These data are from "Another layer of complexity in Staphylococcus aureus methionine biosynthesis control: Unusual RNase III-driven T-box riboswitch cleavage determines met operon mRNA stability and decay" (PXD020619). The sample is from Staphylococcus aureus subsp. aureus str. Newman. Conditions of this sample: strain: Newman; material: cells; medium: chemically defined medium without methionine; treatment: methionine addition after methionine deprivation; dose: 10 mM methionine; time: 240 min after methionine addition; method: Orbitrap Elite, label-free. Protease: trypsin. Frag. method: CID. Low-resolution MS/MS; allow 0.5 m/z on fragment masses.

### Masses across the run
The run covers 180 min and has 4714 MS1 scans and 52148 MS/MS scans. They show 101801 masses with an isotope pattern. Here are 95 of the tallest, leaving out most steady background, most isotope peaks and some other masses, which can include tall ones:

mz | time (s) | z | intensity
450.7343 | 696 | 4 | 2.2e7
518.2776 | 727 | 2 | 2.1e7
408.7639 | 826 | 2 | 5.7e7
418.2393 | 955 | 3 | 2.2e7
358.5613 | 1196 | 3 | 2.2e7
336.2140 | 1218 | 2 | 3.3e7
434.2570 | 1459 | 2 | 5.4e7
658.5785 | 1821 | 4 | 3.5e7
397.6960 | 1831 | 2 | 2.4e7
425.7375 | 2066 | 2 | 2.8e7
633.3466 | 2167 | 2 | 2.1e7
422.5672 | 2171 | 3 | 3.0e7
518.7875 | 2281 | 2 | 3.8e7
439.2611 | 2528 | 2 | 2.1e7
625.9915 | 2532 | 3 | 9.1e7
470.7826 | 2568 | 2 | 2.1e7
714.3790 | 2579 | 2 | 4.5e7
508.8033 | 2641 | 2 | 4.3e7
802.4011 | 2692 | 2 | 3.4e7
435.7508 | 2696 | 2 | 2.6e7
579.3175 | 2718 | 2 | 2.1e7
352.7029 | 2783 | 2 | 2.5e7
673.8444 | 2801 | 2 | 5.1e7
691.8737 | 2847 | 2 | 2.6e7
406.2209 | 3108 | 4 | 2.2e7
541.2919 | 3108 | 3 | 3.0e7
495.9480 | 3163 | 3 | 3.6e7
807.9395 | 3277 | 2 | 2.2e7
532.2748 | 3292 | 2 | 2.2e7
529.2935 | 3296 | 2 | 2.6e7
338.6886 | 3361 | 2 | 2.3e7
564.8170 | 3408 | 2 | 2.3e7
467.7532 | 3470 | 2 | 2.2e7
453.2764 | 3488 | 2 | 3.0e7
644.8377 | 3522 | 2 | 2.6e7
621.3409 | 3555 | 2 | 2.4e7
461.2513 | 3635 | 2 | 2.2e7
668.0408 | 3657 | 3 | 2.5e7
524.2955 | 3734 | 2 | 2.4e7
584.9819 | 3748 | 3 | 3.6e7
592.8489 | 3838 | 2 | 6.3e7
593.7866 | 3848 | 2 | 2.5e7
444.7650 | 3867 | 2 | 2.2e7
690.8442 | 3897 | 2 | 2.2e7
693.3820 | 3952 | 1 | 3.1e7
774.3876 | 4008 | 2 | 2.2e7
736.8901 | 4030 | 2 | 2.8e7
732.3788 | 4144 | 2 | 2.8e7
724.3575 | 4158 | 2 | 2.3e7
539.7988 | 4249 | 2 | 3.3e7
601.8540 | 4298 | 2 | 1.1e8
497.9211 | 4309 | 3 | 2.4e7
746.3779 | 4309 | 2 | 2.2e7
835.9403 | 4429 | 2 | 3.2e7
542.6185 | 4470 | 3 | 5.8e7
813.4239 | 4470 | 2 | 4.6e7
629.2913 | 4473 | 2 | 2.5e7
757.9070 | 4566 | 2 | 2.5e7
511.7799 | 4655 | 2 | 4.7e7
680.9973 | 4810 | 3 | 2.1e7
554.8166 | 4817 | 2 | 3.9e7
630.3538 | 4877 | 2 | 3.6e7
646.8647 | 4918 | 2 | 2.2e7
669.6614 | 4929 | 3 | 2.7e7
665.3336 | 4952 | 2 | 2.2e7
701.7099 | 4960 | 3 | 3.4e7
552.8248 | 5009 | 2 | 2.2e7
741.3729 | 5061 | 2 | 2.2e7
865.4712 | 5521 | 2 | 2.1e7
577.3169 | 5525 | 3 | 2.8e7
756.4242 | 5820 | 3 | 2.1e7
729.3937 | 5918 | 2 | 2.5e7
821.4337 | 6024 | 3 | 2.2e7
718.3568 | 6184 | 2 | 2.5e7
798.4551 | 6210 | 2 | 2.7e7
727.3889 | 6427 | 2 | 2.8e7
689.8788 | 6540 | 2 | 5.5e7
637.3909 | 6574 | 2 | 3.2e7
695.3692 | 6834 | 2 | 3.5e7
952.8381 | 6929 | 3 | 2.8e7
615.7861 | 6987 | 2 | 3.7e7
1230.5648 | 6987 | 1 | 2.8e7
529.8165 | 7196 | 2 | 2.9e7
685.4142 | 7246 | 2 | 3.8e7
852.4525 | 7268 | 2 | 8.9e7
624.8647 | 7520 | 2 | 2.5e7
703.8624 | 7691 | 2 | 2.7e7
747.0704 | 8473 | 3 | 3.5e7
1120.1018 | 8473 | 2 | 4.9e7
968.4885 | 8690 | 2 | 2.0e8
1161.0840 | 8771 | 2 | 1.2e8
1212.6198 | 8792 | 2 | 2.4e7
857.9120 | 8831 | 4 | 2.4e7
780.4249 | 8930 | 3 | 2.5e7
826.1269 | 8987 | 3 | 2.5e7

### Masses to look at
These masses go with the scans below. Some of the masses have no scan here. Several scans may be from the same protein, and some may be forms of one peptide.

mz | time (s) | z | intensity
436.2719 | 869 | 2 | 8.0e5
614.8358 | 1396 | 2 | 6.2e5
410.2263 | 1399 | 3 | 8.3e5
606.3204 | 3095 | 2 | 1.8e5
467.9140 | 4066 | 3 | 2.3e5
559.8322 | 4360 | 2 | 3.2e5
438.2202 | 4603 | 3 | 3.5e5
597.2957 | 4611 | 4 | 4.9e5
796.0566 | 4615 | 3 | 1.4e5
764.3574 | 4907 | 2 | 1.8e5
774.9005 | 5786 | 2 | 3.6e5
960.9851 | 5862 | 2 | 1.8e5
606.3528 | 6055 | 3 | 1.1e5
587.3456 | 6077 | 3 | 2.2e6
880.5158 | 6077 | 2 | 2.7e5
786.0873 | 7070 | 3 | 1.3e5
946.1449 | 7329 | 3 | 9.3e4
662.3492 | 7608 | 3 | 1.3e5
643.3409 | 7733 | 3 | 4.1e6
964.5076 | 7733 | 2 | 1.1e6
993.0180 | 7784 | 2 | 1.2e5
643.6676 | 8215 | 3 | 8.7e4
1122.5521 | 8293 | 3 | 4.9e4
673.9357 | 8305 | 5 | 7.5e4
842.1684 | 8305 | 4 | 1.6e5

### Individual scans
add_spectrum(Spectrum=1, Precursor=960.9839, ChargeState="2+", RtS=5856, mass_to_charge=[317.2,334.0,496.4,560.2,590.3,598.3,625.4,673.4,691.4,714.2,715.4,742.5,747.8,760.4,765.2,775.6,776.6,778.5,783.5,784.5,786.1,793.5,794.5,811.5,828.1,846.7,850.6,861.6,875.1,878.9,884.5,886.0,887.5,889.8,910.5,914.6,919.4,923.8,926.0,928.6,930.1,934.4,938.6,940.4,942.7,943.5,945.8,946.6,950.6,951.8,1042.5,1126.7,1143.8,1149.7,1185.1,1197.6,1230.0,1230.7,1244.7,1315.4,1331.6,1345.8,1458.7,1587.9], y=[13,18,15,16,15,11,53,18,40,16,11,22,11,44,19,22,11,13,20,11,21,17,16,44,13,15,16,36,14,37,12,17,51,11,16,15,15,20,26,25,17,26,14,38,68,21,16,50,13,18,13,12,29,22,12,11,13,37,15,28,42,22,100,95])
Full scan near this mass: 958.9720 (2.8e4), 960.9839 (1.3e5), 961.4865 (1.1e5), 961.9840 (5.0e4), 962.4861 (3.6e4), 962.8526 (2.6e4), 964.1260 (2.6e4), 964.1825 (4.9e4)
Fragment assignments:
- 861.6: y_7
- 1143.8: y_9
- 1230.7: y_10
- 1331.6: y_11
- 590.3: b_5
- 691.4: b_6
- 778.5: b_7
- 1244.7: b_11
- 1345.8: b_12
- 1458.7: b_13
- 1587.9: b_14
- 887.5: b_15++
- 1126.7: y_9-NH3
- 673.4: b_6-H2O
- 760.4: b_7-H2O
- 946.6: b_8-NH3
- 1042.5: b_9-H2O
Candidate: VVYDITSK[Carbamidomethyl]PPSTIEWE
Conf.: 0.75
From: GMP synthase [glutamine-hydrolyzing] (guaA, A6QE71), if the peptide is right

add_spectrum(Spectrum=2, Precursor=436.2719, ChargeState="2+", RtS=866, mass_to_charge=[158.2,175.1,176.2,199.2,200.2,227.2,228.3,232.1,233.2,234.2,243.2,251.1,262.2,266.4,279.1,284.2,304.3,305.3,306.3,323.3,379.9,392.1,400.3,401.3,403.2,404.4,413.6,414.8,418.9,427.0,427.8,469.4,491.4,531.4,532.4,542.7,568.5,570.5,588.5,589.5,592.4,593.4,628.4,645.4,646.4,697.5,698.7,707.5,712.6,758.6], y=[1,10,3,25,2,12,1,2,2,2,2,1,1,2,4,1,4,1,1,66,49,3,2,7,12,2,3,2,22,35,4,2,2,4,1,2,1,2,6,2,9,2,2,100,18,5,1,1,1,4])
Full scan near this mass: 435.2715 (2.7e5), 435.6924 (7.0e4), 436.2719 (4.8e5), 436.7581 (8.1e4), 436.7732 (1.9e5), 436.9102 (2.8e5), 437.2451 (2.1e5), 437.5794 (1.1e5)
Fragment assignments:
- 175.1: y_1
- 304.3: y_2
- 403.2: y_3
- 531.4: y_4
- 588.5: y_5
- 645.4: y_6
- 758.6: y_7
- 379.9: y_7++
- 227.2: b_2
- 697.5: b_7
- 570.5: y_5-H2O
- 628.4: y_6-NH3
- 199.2: a_2
- 323.3: y_6++ or b_4-H2O
- 427.0: precursor-H2O++
- 404.4: y_3 M+1
- 532.4: y_4 M+1
- 589.5: y_5 M+1
- 646.4: y_6 M+1
- 698.7: b_7 M+1
Candidate: LLGGKVER
Conf.: 0.99
From: GMP synthase [glutamine-hydrolyzing] (guaA, A6QE71)

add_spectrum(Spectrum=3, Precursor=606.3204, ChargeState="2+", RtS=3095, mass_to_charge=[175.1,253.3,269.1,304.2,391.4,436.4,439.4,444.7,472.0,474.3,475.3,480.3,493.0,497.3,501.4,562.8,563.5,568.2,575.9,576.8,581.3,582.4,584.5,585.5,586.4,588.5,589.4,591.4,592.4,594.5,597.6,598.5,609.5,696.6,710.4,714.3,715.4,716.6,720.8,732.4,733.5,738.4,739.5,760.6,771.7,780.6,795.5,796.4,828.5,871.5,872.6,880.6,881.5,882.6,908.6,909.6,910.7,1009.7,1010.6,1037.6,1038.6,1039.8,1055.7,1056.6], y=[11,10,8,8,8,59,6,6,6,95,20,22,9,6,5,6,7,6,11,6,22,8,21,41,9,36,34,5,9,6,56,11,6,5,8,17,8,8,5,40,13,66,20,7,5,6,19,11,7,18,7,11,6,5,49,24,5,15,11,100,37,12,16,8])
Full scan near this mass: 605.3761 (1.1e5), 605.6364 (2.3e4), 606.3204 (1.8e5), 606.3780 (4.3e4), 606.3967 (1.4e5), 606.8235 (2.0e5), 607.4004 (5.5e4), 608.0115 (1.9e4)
Fragment assignments:
- 175.1: y_1
- 304.2: y_2
- 474.3: y_4
- 732.4: y_6
- 444.7: y_7++
- 501.4: y_8++
- 480.3: b_4
- 609.5: b_5
- 738.4: b_6
- 795.5: b_7
- 908.6: b_8
- 1037.6: b_9
- 714.3: y_6-H2O
- 871.5: y_7-NH3
- 591.4: b_5-H2O
- 592.4: b_5-NH3
- 710.4: a_6
- 880.6: a_8
- 597.6: precursor-H2O++
- 475.3: y_4 M+1
- 733.5: y_6 M+1
- 739.5: b_6 M+1
- 796.4: b_7 M+1
- 872.6: y_7-NH3 M+1
- 909.6: b_8 M+1
- 1038.6: b_9 M+1
Candidate: [Gln->pyro-Glu]-QVIREEGLER
Conf.: 0.99
From: GMP synthase [glutamine-hydrolyzing] (guaA, A6QE71)

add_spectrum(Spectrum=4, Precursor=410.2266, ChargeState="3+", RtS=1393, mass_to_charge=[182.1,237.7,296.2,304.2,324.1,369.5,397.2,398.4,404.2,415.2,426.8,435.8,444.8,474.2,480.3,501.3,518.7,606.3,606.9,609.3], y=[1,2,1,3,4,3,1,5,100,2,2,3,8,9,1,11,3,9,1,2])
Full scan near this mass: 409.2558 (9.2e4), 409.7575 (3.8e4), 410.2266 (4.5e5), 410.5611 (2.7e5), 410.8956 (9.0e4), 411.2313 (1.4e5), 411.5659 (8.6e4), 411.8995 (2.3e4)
Against scan 3, the neutral mass is about 17.03 Da heavier. Recurring here: that scan's y_2, y_4, y_7++ and y_8++.
Fragment assignments:
- 304.2: y_2
- 474.2: y_4
- 444.8: y_7++
- 501.3: y_8++
- 435.8: y_7-H2O++
- 324.1: b_3-NH3
- 518.7: b_9-H2O++
- 404.2: precursor-H2O+++
Candidate: QVIREEGLER
Conf.: 0.90
From: GMP synthase [glutamine-hydrolyzing] (guaA, A6QE71)

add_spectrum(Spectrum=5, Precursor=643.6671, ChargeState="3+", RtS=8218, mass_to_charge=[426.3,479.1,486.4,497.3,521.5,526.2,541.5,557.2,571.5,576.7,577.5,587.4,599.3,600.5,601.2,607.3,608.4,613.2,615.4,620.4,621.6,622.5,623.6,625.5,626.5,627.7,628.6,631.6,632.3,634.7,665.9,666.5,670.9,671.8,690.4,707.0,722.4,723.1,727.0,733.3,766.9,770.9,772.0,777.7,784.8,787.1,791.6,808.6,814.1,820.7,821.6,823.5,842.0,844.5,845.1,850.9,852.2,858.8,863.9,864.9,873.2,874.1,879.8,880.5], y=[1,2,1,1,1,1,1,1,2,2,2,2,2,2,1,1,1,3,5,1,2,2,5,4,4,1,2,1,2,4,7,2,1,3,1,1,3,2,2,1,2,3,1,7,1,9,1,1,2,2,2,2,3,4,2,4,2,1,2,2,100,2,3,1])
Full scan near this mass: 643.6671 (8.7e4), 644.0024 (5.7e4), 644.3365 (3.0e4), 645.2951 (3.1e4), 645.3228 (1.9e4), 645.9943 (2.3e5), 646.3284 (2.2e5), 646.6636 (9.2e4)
Fragment assignments:
- 615.4: y_10++
- 665.9: y_11++
- 722.4: y_12++
- 787.1: y_13++
- 844.5: y_14++
- 873.2: y_15++
Candidate: AIGDQ[Deamidated]LTC[Carbamidomethyl]IFVDHGLLR
Conf.: 0.98
From: GMP synthase [glutamine-hydrolyzing] (guaA, A6QE71)

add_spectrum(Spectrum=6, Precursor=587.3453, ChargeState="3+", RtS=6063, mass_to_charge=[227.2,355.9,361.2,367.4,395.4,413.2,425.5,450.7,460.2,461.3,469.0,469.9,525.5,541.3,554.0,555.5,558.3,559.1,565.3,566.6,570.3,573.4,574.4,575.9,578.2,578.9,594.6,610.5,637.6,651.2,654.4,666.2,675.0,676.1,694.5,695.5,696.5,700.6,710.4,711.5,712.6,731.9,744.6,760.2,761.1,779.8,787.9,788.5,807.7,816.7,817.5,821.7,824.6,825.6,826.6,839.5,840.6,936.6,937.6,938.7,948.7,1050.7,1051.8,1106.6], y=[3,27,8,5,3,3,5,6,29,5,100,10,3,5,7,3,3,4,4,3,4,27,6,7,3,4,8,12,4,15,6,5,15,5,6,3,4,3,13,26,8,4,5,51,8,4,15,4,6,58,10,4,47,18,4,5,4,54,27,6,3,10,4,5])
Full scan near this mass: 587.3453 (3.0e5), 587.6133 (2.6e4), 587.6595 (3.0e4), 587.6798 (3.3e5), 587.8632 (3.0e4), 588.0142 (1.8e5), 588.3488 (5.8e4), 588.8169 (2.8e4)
Fragment assignments:
- 361.2: y_2
- 573.4: y_4
- 710.4: y_5
- 355.9: y_5++
- 839.5: y_6
- 936.6: y_7
- 469.0: y_7++
- 1106.6: y_9
- 554.0: y_9++
- 610.5: y_10++
- 675.0: y_11++
- 760.2: y_13++
- 816.7: y_14++
- 541.3: b_5
- 654.4: b_6
- 711.5: b_7
- 824.6: b_8
- 1050.7: b_10
- 594.6: b_11++
- 651.2: b_12++
- 700.6: b_13++
- 395.4: b_4-NH3
- 694.5: b_7-NH3
- 574.4: y_4 M+1
- 695.5: b_7-NH3 M+1
- 712.6: b_7 M+1
- 825.6: b_8 M+1
- 937.6: y_7 M+1
- 1051.8: b_10 M+1
Candidate: KLGIELGIPEHLVWR
Conf.: 0.99
From: GMP synthase [glutamine-hydrolyzing] (guaA, A6QE71)

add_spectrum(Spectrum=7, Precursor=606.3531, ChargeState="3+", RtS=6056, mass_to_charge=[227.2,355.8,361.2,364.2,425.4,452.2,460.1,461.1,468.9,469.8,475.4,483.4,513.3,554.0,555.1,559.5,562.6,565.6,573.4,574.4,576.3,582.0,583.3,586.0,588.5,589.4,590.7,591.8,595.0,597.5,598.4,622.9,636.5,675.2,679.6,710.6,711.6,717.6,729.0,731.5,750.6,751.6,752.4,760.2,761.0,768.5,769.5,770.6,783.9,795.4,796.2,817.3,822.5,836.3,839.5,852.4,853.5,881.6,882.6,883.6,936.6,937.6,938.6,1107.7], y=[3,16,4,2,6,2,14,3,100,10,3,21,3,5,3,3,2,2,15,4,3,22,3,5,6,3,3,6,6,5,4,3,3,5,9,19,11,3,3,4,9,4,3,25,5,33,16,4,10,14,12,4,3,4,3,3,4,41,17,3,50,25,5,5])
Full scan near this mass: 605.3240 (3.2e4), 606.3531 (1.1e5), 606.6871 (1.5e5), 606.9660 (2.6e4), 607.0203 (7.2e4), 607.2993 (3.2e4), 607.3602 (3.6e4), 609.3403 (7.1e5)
Relative to scan 6, this peptide measures about 57.02 Da heavier. The peaks in common include scan 6's y_5, y_5++, y_6, y_7, y_7++, y_9++, y_11++ and y_13++. Moved by the same mass, divided by the ion's charge: that scan's b_7 to 768.5, b_8 to 881.6, b_10 to 1107.7, b_11++ to 622.9, b_12++ to 679.6.
Fragment assignments:
- 361.2: y_2
- 573.4: y_4
- 710.6: y_5
- 355.8: y_5++
- 839.5: y_6
- 936.6: y_7
- 468.9: y_7++
- 554.0: y_9++
- 675.2: y_11++
- 731.5: y_12++
- 760.2: y_13++
- 768.5: b_7
- 881.6: b_8
- 1107.7: b_10
- 622.9: b_11++
- 679.6: b_12++
- 729.0: b_13++
- 460.1: y_3 or y_7-H2O++
- 574.4: y_4 M+1
- 769.5: b_7 M+1
- 882.6: b_8 M+1
- 937.6: y_7 M+1
Candidate: [Carbamidomethyl]-KLGIELGIPEHLVWR
Conf.: 0.50
Other candidates: K[Carbamidomethyl]LGIELGIPEHLVWR (0.15); KLGIE[Carbamidomethyl]LGIPEHLVWR (0.05)
The fragments leave the site open.
From: GMP synthase [glutamine-hydrolyzing] (guaA, A6QE71), if the peptide is right

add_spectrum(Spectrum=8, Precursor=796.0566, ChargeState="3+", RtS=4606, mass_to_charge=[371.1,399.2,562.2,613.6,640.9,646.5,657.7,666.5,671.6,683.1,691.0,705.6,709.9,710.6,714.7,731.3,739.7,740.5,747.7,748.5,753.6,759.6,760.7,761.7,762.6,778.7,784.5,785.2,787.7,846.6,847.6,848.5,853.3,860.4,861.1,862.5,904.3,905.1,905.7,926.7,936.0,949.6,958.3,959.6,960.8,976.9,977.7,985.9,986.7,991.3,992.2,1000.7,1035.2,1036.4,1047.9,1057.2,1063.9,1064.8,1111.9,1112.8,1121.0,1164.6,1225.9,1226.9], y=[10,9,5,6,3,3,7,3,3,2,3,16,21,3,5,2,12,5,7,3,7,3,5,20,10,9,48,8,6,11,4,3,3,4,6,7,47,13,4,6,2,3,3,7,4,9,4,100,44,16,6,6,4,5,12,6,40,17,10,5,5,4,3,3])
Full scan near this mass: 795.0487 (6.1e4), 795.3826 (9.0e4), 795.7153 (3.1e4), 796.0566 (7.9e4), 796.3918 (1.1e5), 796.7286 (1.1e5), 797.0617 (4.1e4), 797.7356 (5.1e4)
Fragment assignments:
- 646.5: y_5
- 759.6: y_6
- 846.6: y_7
- 959.6: y_8
- 1225.9: y_10
- 739.7: y_12++
- 860.4: y_14++
- 904.3: y_15++
- 985.9: y_16++
- 1035.2: y_17++
- 1063.9: y_18++
- 399.2: b_4-H2O
- 562.2: b_5-H2O
- 705.6: b_12-H2O++
- 761.7: b_13-H2O++
- 976.9: y_16-H2O++ or y_16-NH3++
- 991.3: b_17-H2O++ or b_17-NH3++
- 1111.9: b_19-H2O++ or b_19-NH3++
- 847.6: y_7 M+1
- 960.8: y_8 M+1
- 1226.9: y_10 M+1
Candidate: EMGVYSELHDHEISIEEIKK
Conf.: 0.99
From: GMP synthase [glutamine-hydrolyzing] (guaA, A6QE71)

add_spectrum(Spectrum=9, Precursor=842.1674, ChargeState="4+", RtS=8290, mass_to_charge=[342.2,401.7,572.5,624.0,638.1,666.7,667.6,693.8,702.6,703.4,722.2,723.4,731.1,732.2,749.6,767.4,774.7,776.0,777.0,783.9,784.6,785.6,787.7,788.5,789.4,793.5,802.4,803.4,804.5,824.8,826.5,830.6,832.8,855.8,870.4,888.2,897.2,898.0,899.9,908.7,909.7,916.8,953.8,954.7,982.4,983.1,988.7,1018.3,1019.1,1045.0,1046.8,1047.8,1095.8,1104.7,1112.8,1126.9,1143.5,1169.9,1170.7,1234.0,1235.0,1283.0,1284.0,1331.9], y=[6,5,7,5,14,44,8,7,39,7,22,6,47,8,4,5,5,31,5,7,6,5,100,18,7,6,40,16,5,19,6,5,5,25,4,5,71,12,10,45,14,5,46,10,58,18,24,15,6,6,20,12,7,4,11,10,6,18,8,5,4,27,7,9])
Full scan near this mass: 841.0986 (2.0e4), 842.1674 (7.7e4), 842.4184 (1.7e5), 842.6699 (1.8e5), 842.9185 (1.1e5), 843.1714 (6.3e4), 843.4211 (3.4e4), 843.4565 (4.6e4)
Fragment assignments:
- 793.5: y_6
- 1331.9: y_11
- 666.7: y_11++
- 731.1: y_12++
- 908.7: y_15++
- 982.4: y_16++
- 1046.8: y_17++
- 1169.9: y_19++
- 1283.0: y_21++
- 855.8: y_21+++
- 802.4: b_8
- 401.7: b_8++
- 1143.5: b_11
- 572.5: b_11++
- 638.1: b_12++
- 702.6: b_13++
- 776.0: b_14++
- 897.2: b_16++
- 953.8: b_17++
- 1018.3: b_18++
- 988.7: b_26+++
- 803.4: b_8 M+1
Candidate: SHHNVGGLPEDMEFELIEPINTLFKDEVR
Conf.: 0.99
From: GMP synthase [glutamine-hydrolyzing] (guaA, A6QE71)

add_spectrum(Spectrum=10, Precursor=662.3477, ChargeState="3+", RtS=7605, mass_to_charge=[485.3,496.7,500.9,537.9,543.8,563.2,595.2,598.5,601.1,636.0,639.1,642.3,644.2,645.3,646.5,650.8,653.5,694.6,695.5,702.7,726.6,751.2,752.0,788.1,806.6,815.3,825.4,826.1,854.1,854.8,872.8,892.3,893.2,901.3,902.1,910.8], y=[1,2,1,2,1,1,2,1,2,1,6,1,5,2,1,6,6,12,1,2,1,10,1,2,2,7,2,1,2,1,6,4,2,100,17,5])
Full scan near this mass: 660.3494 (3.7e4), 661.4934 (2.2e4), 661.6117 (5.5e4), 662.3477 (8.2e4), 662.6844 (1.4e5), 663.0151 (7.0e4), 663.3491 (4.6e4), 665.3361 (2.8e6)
Fragment assignments:
- 694.6: y_11++
- 751.2: y_12++
- 815.3: y_13++
- 872.8: y_14++
- 901.3: y_15++
Candidate: AIGDQLTC[Carbamidomethyl]IFVDH[Carbamidomethyl]GLLR
Conf.: 0.20
Other candidates: AIGDQLTC[Carbamidomethyl]IFVD[Carbamidomethyl]HGLLR (0.20)
The fragments leave the site open.
From: GMP synthase [glutamine-hydrolyzing] (guaA, A6QE71), if the peptide is right

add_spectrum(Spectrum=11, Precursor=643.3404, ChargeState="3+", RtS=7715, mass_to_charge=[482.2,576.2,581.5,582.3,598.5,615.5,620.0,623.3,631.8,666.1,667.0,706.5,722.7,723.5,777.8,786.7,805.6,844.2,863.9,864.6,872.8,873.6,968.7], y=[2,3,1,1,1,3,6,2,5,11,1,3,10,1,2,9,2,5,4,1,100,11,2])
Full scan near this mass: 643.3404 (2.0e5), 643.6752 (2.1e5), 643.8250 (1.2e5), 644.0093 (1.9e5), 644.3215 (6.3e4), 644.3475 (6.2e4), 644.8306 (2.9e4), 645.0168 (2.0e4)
Compared with scan 5, the neutral mass is about 0.98 Da lighter. The peaks in common include scan 5's y_10++, y_11++, y_12++, y_13++, y_14++ and y_15++.
Fragment assignments:
- 615.5: y_10++
- 666.1: y_11++
- 722.7: y_12++
- 482.2: y_12+++
- 786.7: y_13++
- 844.2: y_14++
- 872.8: y_15++
- 620.0: y_16+++
Candidate: AIGDQLTC[Carbamidomethyl]IFVDHGLLR
Conf.: 0.90
From: GMP synthase [glutamine-hydrolyzing] (guaA, A6QE71)

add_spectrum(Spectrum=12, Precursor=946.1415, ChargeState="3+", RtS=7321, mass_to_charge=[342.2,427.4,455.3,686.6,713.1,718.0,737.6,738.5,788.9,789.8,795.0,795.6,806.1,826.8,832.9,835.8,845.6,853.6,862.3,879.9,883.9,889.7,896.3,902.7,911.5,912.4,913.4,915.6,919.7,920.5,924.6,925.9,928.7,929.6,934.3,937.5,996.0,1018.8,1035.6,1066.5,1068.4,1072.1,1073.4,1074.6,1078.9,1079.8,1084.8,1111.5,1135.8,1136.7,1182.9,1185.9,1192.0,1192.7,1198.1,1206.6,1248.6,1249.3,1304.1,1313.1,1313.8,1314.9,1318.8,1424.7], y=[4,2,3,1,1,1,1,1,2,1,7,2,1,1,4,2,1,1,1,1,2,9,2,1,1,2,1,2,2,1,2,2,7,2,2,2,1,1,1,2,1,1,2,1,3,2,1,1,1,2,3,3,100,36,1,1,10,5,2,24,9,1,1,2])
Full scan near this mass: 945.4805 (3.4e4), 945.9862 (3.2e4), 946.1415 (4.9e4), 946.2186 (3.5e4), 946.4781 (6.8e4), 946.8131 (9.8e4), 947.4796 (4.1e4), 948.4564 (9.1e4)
Fragment assignments:
- 937.5: y_8
- 912.4: y_17++
- 1078.9: y_20++
- 1192.0: y_22++
- 795.0: y_22+++
- 1248.6: y_23++
- 1313.1: y_24++
- 342.2: b_3
- 455.3: b_4
Candidate: VIEIPEGFEVIADSPSTDYAAIEDKK
Conf.: 0.90
From: GMP synthase [glutamine-hydrolyzing] (guaA, A6QE71)

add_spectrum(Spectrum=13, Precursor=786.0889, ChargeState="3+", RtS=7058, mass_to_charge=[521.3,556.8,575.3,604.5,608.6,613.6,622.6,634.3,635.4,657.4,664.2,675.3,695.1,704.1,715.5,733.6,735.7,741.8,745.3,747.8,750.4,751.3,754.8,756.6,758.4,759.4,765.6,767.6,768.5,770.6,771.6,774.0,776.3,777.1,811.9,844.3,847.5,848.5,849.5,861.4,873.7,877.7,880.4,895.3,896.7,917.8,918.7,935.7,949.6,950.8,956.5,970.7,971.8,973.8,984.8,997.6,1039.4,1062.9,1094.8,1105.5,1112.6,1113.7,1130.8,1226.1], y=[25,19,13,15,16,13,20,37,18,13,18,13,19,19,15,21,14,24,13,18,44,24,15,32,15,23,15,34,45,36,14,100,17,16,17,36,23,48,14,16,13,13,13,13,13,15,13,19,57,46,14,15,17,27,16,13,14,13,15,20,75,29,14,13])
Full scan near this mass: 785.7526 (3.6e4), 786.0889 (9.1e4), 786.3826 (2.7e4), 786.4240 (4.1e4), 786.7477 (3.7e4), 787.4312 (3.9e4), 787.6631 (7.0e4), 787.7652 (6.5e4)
Fragment assignments:
- 521.3: y_5
- 634.3: y_6
- 733.6: y_7
- 848.5: y_8
- 949.6: y_9
- 1112.6: y_10
- 664.2: y_12++
- 756.6: y_14++
- 1130.8: b_11
- 622.6: b_12++
- 704.1: b_13++
- 754.8: b_14++
- 613.6: y_11++ or b_12-H2O++
- 635.4: y_6 M+1
- 849.5: y_8 M+1
- 1113.7: y_10 M+1
Candidate: LKGVDFLAQGTLYTDVIESGTK as its M+1 isotope
Conf.: 0.90
From: GMP synthase [glutamine-hydrolyzing] (guaA, A6QE71)

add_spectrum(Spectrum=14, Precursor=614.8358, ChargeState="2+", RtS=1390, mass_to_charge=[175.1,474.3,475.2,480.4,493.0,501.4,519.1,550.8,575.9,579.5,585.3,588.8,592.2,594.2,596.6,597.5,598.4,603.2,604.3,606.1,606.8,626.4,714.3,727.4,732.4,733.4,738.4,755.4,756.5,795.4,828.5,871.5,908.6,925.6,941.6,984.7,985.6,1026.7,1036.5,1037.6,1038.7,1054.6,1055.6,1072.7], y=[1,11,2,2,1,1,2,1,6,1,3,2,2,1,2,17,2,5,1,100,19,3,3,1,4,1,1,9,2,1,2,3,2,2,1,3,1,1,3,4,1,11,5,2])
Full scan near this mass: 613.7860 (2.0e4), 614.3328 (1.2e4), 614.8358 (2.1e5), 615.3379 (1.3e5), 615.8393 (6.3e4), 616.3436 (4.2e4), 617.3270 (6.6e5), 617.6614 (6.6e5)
Against scan 3, this peptide measures about 17.03 Da heavier. Shared peaks include scan 3's y_1, y_4 and y_6. Moved by the same mass: that scan's b_5 to 626.4, b_6 to 755.4, b_9 to 1054.6.
Fragment assignments:
- 175.1: y_1
- 474.3: y_4
- 603.2: y_5
- 732.4: y_6
- 626.4: b_5
- 755.4: b_6
- 1054.6: b_9
- 585.3: y_5-H2O
- 714.3: y_6-H2O
- 871.5: y_7-NH3
- 984.7: y_8-NH3
- 908.6: b_8-NH3
- 1036.5: b_9-H2O
- 1037.6: b_9-NH3
- 606.1: precursor-H2O++
- 475.2: y_4 M+1
- 604.3: y_5 M+1
- 733.4: y_6 M+1
- 756.5: b_6 M+1
- 985.6: y_8-NH3 M+1
- 1038.7: b_9-NH3 M+1
- 1055.6: b_9 M+1
Candidate: QVIREEGLER
Conf.: 0.99
From: GMP synthase [glutamine-hydrolyzing] (guaA, A6QE71)

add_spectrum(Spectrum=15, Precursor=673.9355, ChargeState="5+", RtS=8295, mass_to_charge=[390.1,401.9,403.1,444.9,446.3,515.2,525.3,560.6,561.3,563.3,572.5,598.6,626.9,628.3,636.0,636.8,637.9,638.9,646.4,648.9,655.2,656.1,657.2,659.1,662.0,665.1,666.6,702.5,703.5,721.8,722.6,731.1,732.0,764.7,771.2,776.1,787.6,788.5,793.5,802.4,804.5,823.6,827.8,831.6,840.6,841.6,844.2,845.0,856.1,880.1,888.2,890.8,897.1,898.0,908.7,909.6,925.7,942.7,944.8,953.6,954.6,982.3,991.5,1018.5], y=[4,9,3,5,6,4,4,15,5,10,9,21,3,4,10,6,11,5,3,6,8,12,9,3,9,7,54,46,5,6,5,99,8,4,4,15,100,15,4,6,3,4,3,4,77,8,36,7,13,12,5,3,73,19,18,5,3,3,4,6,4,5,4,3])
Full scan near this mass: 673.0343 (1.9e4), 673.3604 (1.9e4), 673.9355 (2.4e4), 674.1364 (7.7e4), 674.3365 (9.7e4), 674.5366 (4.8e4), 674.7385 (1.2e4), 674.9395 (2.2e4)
Same neutral mass as scan 9, in a different charge state and at about the same time. Shared peaks include that scan's b_13++, b_14++, b_16++, b_17++, y_6, y_11++, y_12++ and y_15++.
Fragment assignments:
- 646.4: y_5
- 793.5: y_6
- 666.6: y_11++
- 731.1: y_12++
- 787.6: y_13++
- 844.2: y_14++
- 908.7: y_15++
- 802.4: b_8
- 401.9: b_8++
- 572.5: b_11++
- 637.9: b_12++
- 702.5: b_13++
- 776.1: b_14++
- 840.6: b_15++
- 560.6: b_15+++
- 897.1: b_16++
- 598.6: b_16+++
- 953.6: b_17++
- 636.0: b_17+++
- 628.3: y_5-H2O
- 563.3: y_14+++ or b_11-H2O++
Candidate: SHHNVGGLPEDMEFELIEPINTLFKDEVR
Conf.: 0.99
From: GMP synthase [glutamine-hydrolyzing] (guaA, A6QE71)

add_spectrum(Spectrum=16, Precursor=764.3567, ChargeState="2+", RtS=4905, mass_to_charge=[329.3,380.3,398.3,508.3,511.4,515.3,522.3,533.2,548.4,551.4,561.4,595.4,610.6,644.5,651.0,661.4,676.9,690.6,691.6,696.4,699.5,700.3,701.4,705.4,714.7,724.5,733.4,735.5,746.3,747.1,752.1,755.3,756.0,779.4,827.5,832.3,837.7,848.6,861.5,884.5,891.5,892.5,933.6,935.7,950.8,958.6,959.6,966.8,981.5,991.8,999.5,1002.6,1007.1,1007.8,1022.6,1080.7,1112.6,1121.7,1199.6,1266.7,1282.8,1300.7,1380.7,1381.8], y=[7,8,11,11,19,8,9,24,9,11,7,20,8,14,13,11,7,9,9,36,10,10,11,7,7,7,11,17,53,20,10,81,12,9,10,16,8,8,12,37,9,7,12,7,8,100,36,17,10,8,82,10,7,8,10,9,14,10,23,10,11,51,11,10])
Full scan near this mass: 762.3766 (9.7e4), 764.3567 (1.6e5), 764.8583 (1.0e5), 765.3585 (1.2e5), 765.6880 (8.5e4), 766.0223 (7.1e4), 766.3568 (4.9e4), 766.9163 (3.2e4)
Fragment assignments:
- 508.3: y_4
- 595.4: y_5
- 696.4: y_6
- 827.5: y_7
- 884.5: y_8
- 999.5: y_9
- 1112.6: y_10
- 1199.6: y_11
- 1300.7: y_12
- 651.0: y_12++
- 329.3: b_3
- 644.5: b_6
- 701.4: b_7
- 933.6: b_9
- 981.5: y_9-H2O
- 398.3: b_4-H2O
- 511.4: b_5-H2O
- 1002.6: b_10-H2O
- 1282.8: b_12 or y_12-H2O
- 755.3: precursor-H2O++
Candidate: [Carbamidomethyl]-AVTSIDGMTSDFAR
Conf.: 0.80
From: GMP synthase [glutamine-hydrolyzing] (guaA, A6QE71), if the peptide is right

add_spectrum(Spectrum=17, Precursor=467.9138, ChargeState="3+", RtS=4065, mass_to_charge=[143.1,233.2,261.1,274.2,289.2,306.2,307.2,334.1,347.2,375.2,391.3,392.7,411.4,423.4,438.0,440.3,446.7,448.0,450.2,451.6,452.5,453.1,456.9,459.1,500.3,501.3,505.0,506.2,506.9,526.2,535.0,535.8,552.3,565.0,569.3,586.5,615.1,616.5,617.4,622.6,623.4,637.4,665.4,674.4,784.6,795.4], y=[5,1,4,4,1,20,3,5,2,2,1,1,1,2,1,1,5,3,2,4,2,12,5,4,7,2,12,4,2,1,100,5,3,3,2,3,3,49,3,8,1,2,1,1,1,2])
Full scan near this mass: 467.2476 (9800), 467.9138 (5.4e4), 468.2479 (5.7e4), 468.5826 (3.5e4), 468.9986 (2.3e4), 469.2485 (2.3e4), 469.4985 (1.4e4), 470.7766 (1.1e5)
Fragment assignments:
- 274.2: y_2
- 637.4: y_5
- 456.9: y_7++
- 535.0: y_9++
- 616.5: y_10++
- 334.1: b_2
- 451.6: b_7++
- 565.0: b_9++
- 143.1: a_1
- 306.2: a_2
Candidate: [Carbamidomethyl]-IYGVQFHPEVR
Conf.: 0.80
From: GMP synthase [glutamine-hydrolyzing] (guaA, A6QE71), if the peptide is right

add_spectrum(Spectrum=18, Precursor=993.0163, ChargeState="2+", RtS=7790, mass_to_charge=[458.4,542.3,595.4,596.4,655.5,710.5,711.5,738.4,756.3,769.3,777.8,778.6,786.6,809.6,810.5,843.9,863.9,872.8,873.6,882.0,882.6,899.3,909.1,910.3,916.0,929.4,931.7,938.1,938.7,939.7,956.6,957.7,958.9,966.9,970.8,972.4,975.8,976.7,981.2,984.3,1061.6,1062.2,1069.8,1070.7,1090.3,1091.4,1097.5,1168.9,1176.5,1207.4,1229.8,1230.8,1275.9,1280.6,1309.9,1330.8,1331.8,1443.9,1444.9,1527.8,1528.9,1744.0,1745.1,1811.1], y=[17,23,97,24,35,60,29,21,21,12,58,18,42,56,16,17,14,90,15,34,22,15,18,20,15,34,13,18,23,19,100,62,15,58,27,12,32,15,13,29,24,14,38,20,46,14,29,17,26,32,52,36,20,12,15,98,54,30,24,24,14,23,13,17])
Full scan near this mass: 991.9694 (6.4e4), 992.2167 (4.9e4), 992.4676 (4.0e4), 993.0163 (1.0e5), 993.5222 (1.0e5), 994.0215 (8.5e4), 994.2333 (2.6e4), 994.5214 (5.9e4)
Fragment assignments:
- 458.4: y_4
- 595.4: y_5
- 710.5: y_6
- 809.6: y_7
- 956.6: y_8
- 1069.8: y_9
- 1229.8: y_10
- 1330.8: y_11
- 1443.9: y_12
- 786.6: y_13++
- 1744.0: y_15
- 872.8: y_15++
- 929.4: y_16++
- 542.3: b_5
- 655.5: b_6
- 1176.5: b_10
- 1275.9: b_11
- 1527.8: b_13
- 1811.1: b_16
- 938.7: y_8-H2O
- 738.4: b_7-H2O
- 984.3: precursor-H2O++
- 596.4: y_5 M+1
- 711.5: y_6 M+1
- 810.5: y_7 M+1
- 957.7: y_8 M+1
- 1070.7: y_9 M+1
- 1230.8: y_10 M+1
- 1331.8: y_11 M+1
- 1444.9: y_12 M+1
- 1528.9: b_13 M+1
- 1745.1: y_15 M+1
Candidate: [Carbamidomethyl]-AIGDQLTC[Carbamidomethyl]IFVDHGLLR
Conf.: 0.65
From: GMP synthase [glutamine-hydrolyzing] (guaA, A6QE71), if the peptide is right

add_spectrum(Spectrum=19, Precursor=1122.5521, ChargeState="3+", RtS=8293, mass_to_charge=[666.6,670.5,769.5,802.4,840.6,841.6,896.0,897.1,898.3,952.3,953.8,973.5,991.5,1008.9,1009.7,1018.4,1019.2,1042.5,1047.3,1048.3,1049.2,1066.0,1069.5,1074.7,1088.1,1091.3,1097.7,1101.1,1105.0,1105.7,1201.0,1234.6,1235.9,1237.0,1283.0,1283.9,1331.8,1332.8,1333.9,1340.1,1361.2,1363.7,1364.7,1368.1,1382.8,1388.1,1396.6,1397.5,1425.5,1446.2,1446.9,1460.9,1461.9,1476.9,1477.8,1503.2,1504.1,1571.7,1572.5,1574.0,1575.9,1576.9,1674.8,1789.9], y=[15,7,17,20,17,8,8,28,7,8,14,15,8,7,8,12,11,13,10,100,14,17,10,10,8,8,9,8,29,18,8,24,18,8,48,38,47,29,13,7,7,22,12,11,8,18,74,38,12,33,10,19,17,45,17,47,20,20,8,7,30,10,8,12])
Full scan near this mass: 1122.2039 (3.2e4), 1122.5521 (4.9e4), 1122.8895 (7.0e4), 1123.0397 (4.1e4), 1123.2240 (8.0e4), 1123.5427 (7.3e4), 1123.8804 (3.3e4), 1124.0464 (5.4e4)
The same neutral mass as scan 9, in a different charge state and at about the same time. The peaks in common include scan 9's b_8, b_16++, b_17++, b_18++, y_11, y_11++ and y_21++.
Fragment assignments:
- 1234.6: y_10
- 1331.8: y_11
- 666.6: y_11++
- 1460.9: y_12
- 1574.0: y_13
- 1283.0: y_21++
- 1368.1: y_23++
- 1396.6: y_24++
- 1446.2: y_25++
- 1503.2: y_26++
- 1571.7: y_27++
- 1048.3: y_27+++
- 802.4: b_8
- 840.6: b_15++
- 897.1: b_16++
- 953.8: b_17++
- 1018.4: b_18++
- 1008.9: b_18-H2O++
- 1332.8: y_11 M+1
- 1461.9: y_12 M+1
Candidate: SHHNVGGLPEDMEFELIEPINTLFKDEVR
Conf.: 0.90
From: GMP synthase [glutamine-hydrolyzing] (guaA, A6QE71)

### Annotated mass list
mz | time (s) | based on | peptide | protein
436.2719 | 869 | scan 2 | LLGGKVER | guaA
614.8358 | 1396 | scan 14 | QVIREEGLER | guaA
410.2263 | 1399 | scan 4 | QVIREEGLER | guaA
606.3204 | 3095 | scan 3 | [Gln->pyro-Glu]-QVIREEGLER | guaA
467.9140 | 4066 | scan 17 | [Carbamidomethyl]-IYGVQFHPEVR (uncertain) | guaA, if the peptide is right
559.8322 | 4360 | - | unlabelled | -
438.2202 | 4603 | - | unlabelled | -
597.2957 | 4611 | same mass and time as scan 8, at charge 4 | EMGVYSELHDHEISIEEIKK | guaA
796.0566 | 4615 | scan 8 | EMGVYSELHDHEISIEEIKK | guaA
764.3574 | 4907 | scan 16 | [Carbamidomethyl]-AVTSIDGMTSDFAR (uncertain) | guaA, if the peptide is right
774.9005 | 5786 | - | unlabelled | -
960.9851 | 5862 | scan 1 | VVYDITSK[Carbamidomethyl]PPSTIEWE (uncertain) | guaA, if the peptide is right
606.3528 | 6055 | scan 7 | [Carbamidomethyl]-KLGIELGIPEHLVWR (uncertain) | guaA, if the peptide is right
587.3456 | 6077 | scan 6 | KLGIELGIPEHLVWR | guaA
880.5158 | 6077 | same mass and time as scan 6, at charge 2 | KLGIELGIPEHLVWR | guaA
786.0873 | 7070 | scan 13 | LKGVDFLAQGTLYTDVIESGTK as its M+1 isotope | guaA
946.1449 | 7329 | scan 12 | VIEIPEGFEVIADSPSTDYAAIEDKK | guaA
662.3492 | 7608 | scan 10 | AIGDQLTC[Carbamidomethyl]IFVDH[Carbamidomethyl]GLLR (only a guess) | guaA, if the peptide is right
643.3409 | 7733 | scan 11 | AIGDQLTC[Carbamidomethyl]IFVDHGLLR | guaA
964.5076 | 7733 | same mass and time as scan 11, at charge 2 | AIGDQLTC[Carbamidomethyl]IFVDHGLLR | guaA
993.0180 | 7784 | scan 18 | [Carbamidomethyl]-AIGDQLTC[Carbamidomethyl]IFVDHGLLR (uncertain) | guaA, if the peptide is right
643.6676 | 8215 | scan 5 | AIGDQ[Deamidated]LTC[Carbamidomethyl]IFVDHGLLR | guaA
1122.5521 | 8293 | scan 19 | SHHNVGGLPEDMEFELIEPINTLFKDEVR | guaA
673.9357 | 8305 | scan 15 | SHHNVGGLPEDMEFELIEPINTLFKDEVR | guaA
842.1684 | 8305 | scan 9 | SHHNVGGLPEDMEFELIEPINTLFKDEVR | guaA

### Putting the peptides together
- Scans 2, 3, 4, 5, 6, 8, 9, 11, 12, 13, 14, 15 and 19: 8 peptides of GMP synthase [glutamine-hydrolyzing] (guaA, A6QE71). These scans cover residues 29-48, 95-102, 138-163, 241-257, 317-338, 345-388 and 421-430 of its 513 residues. Scans 1, 7, 10, 16, 17 and 18 may belong here too.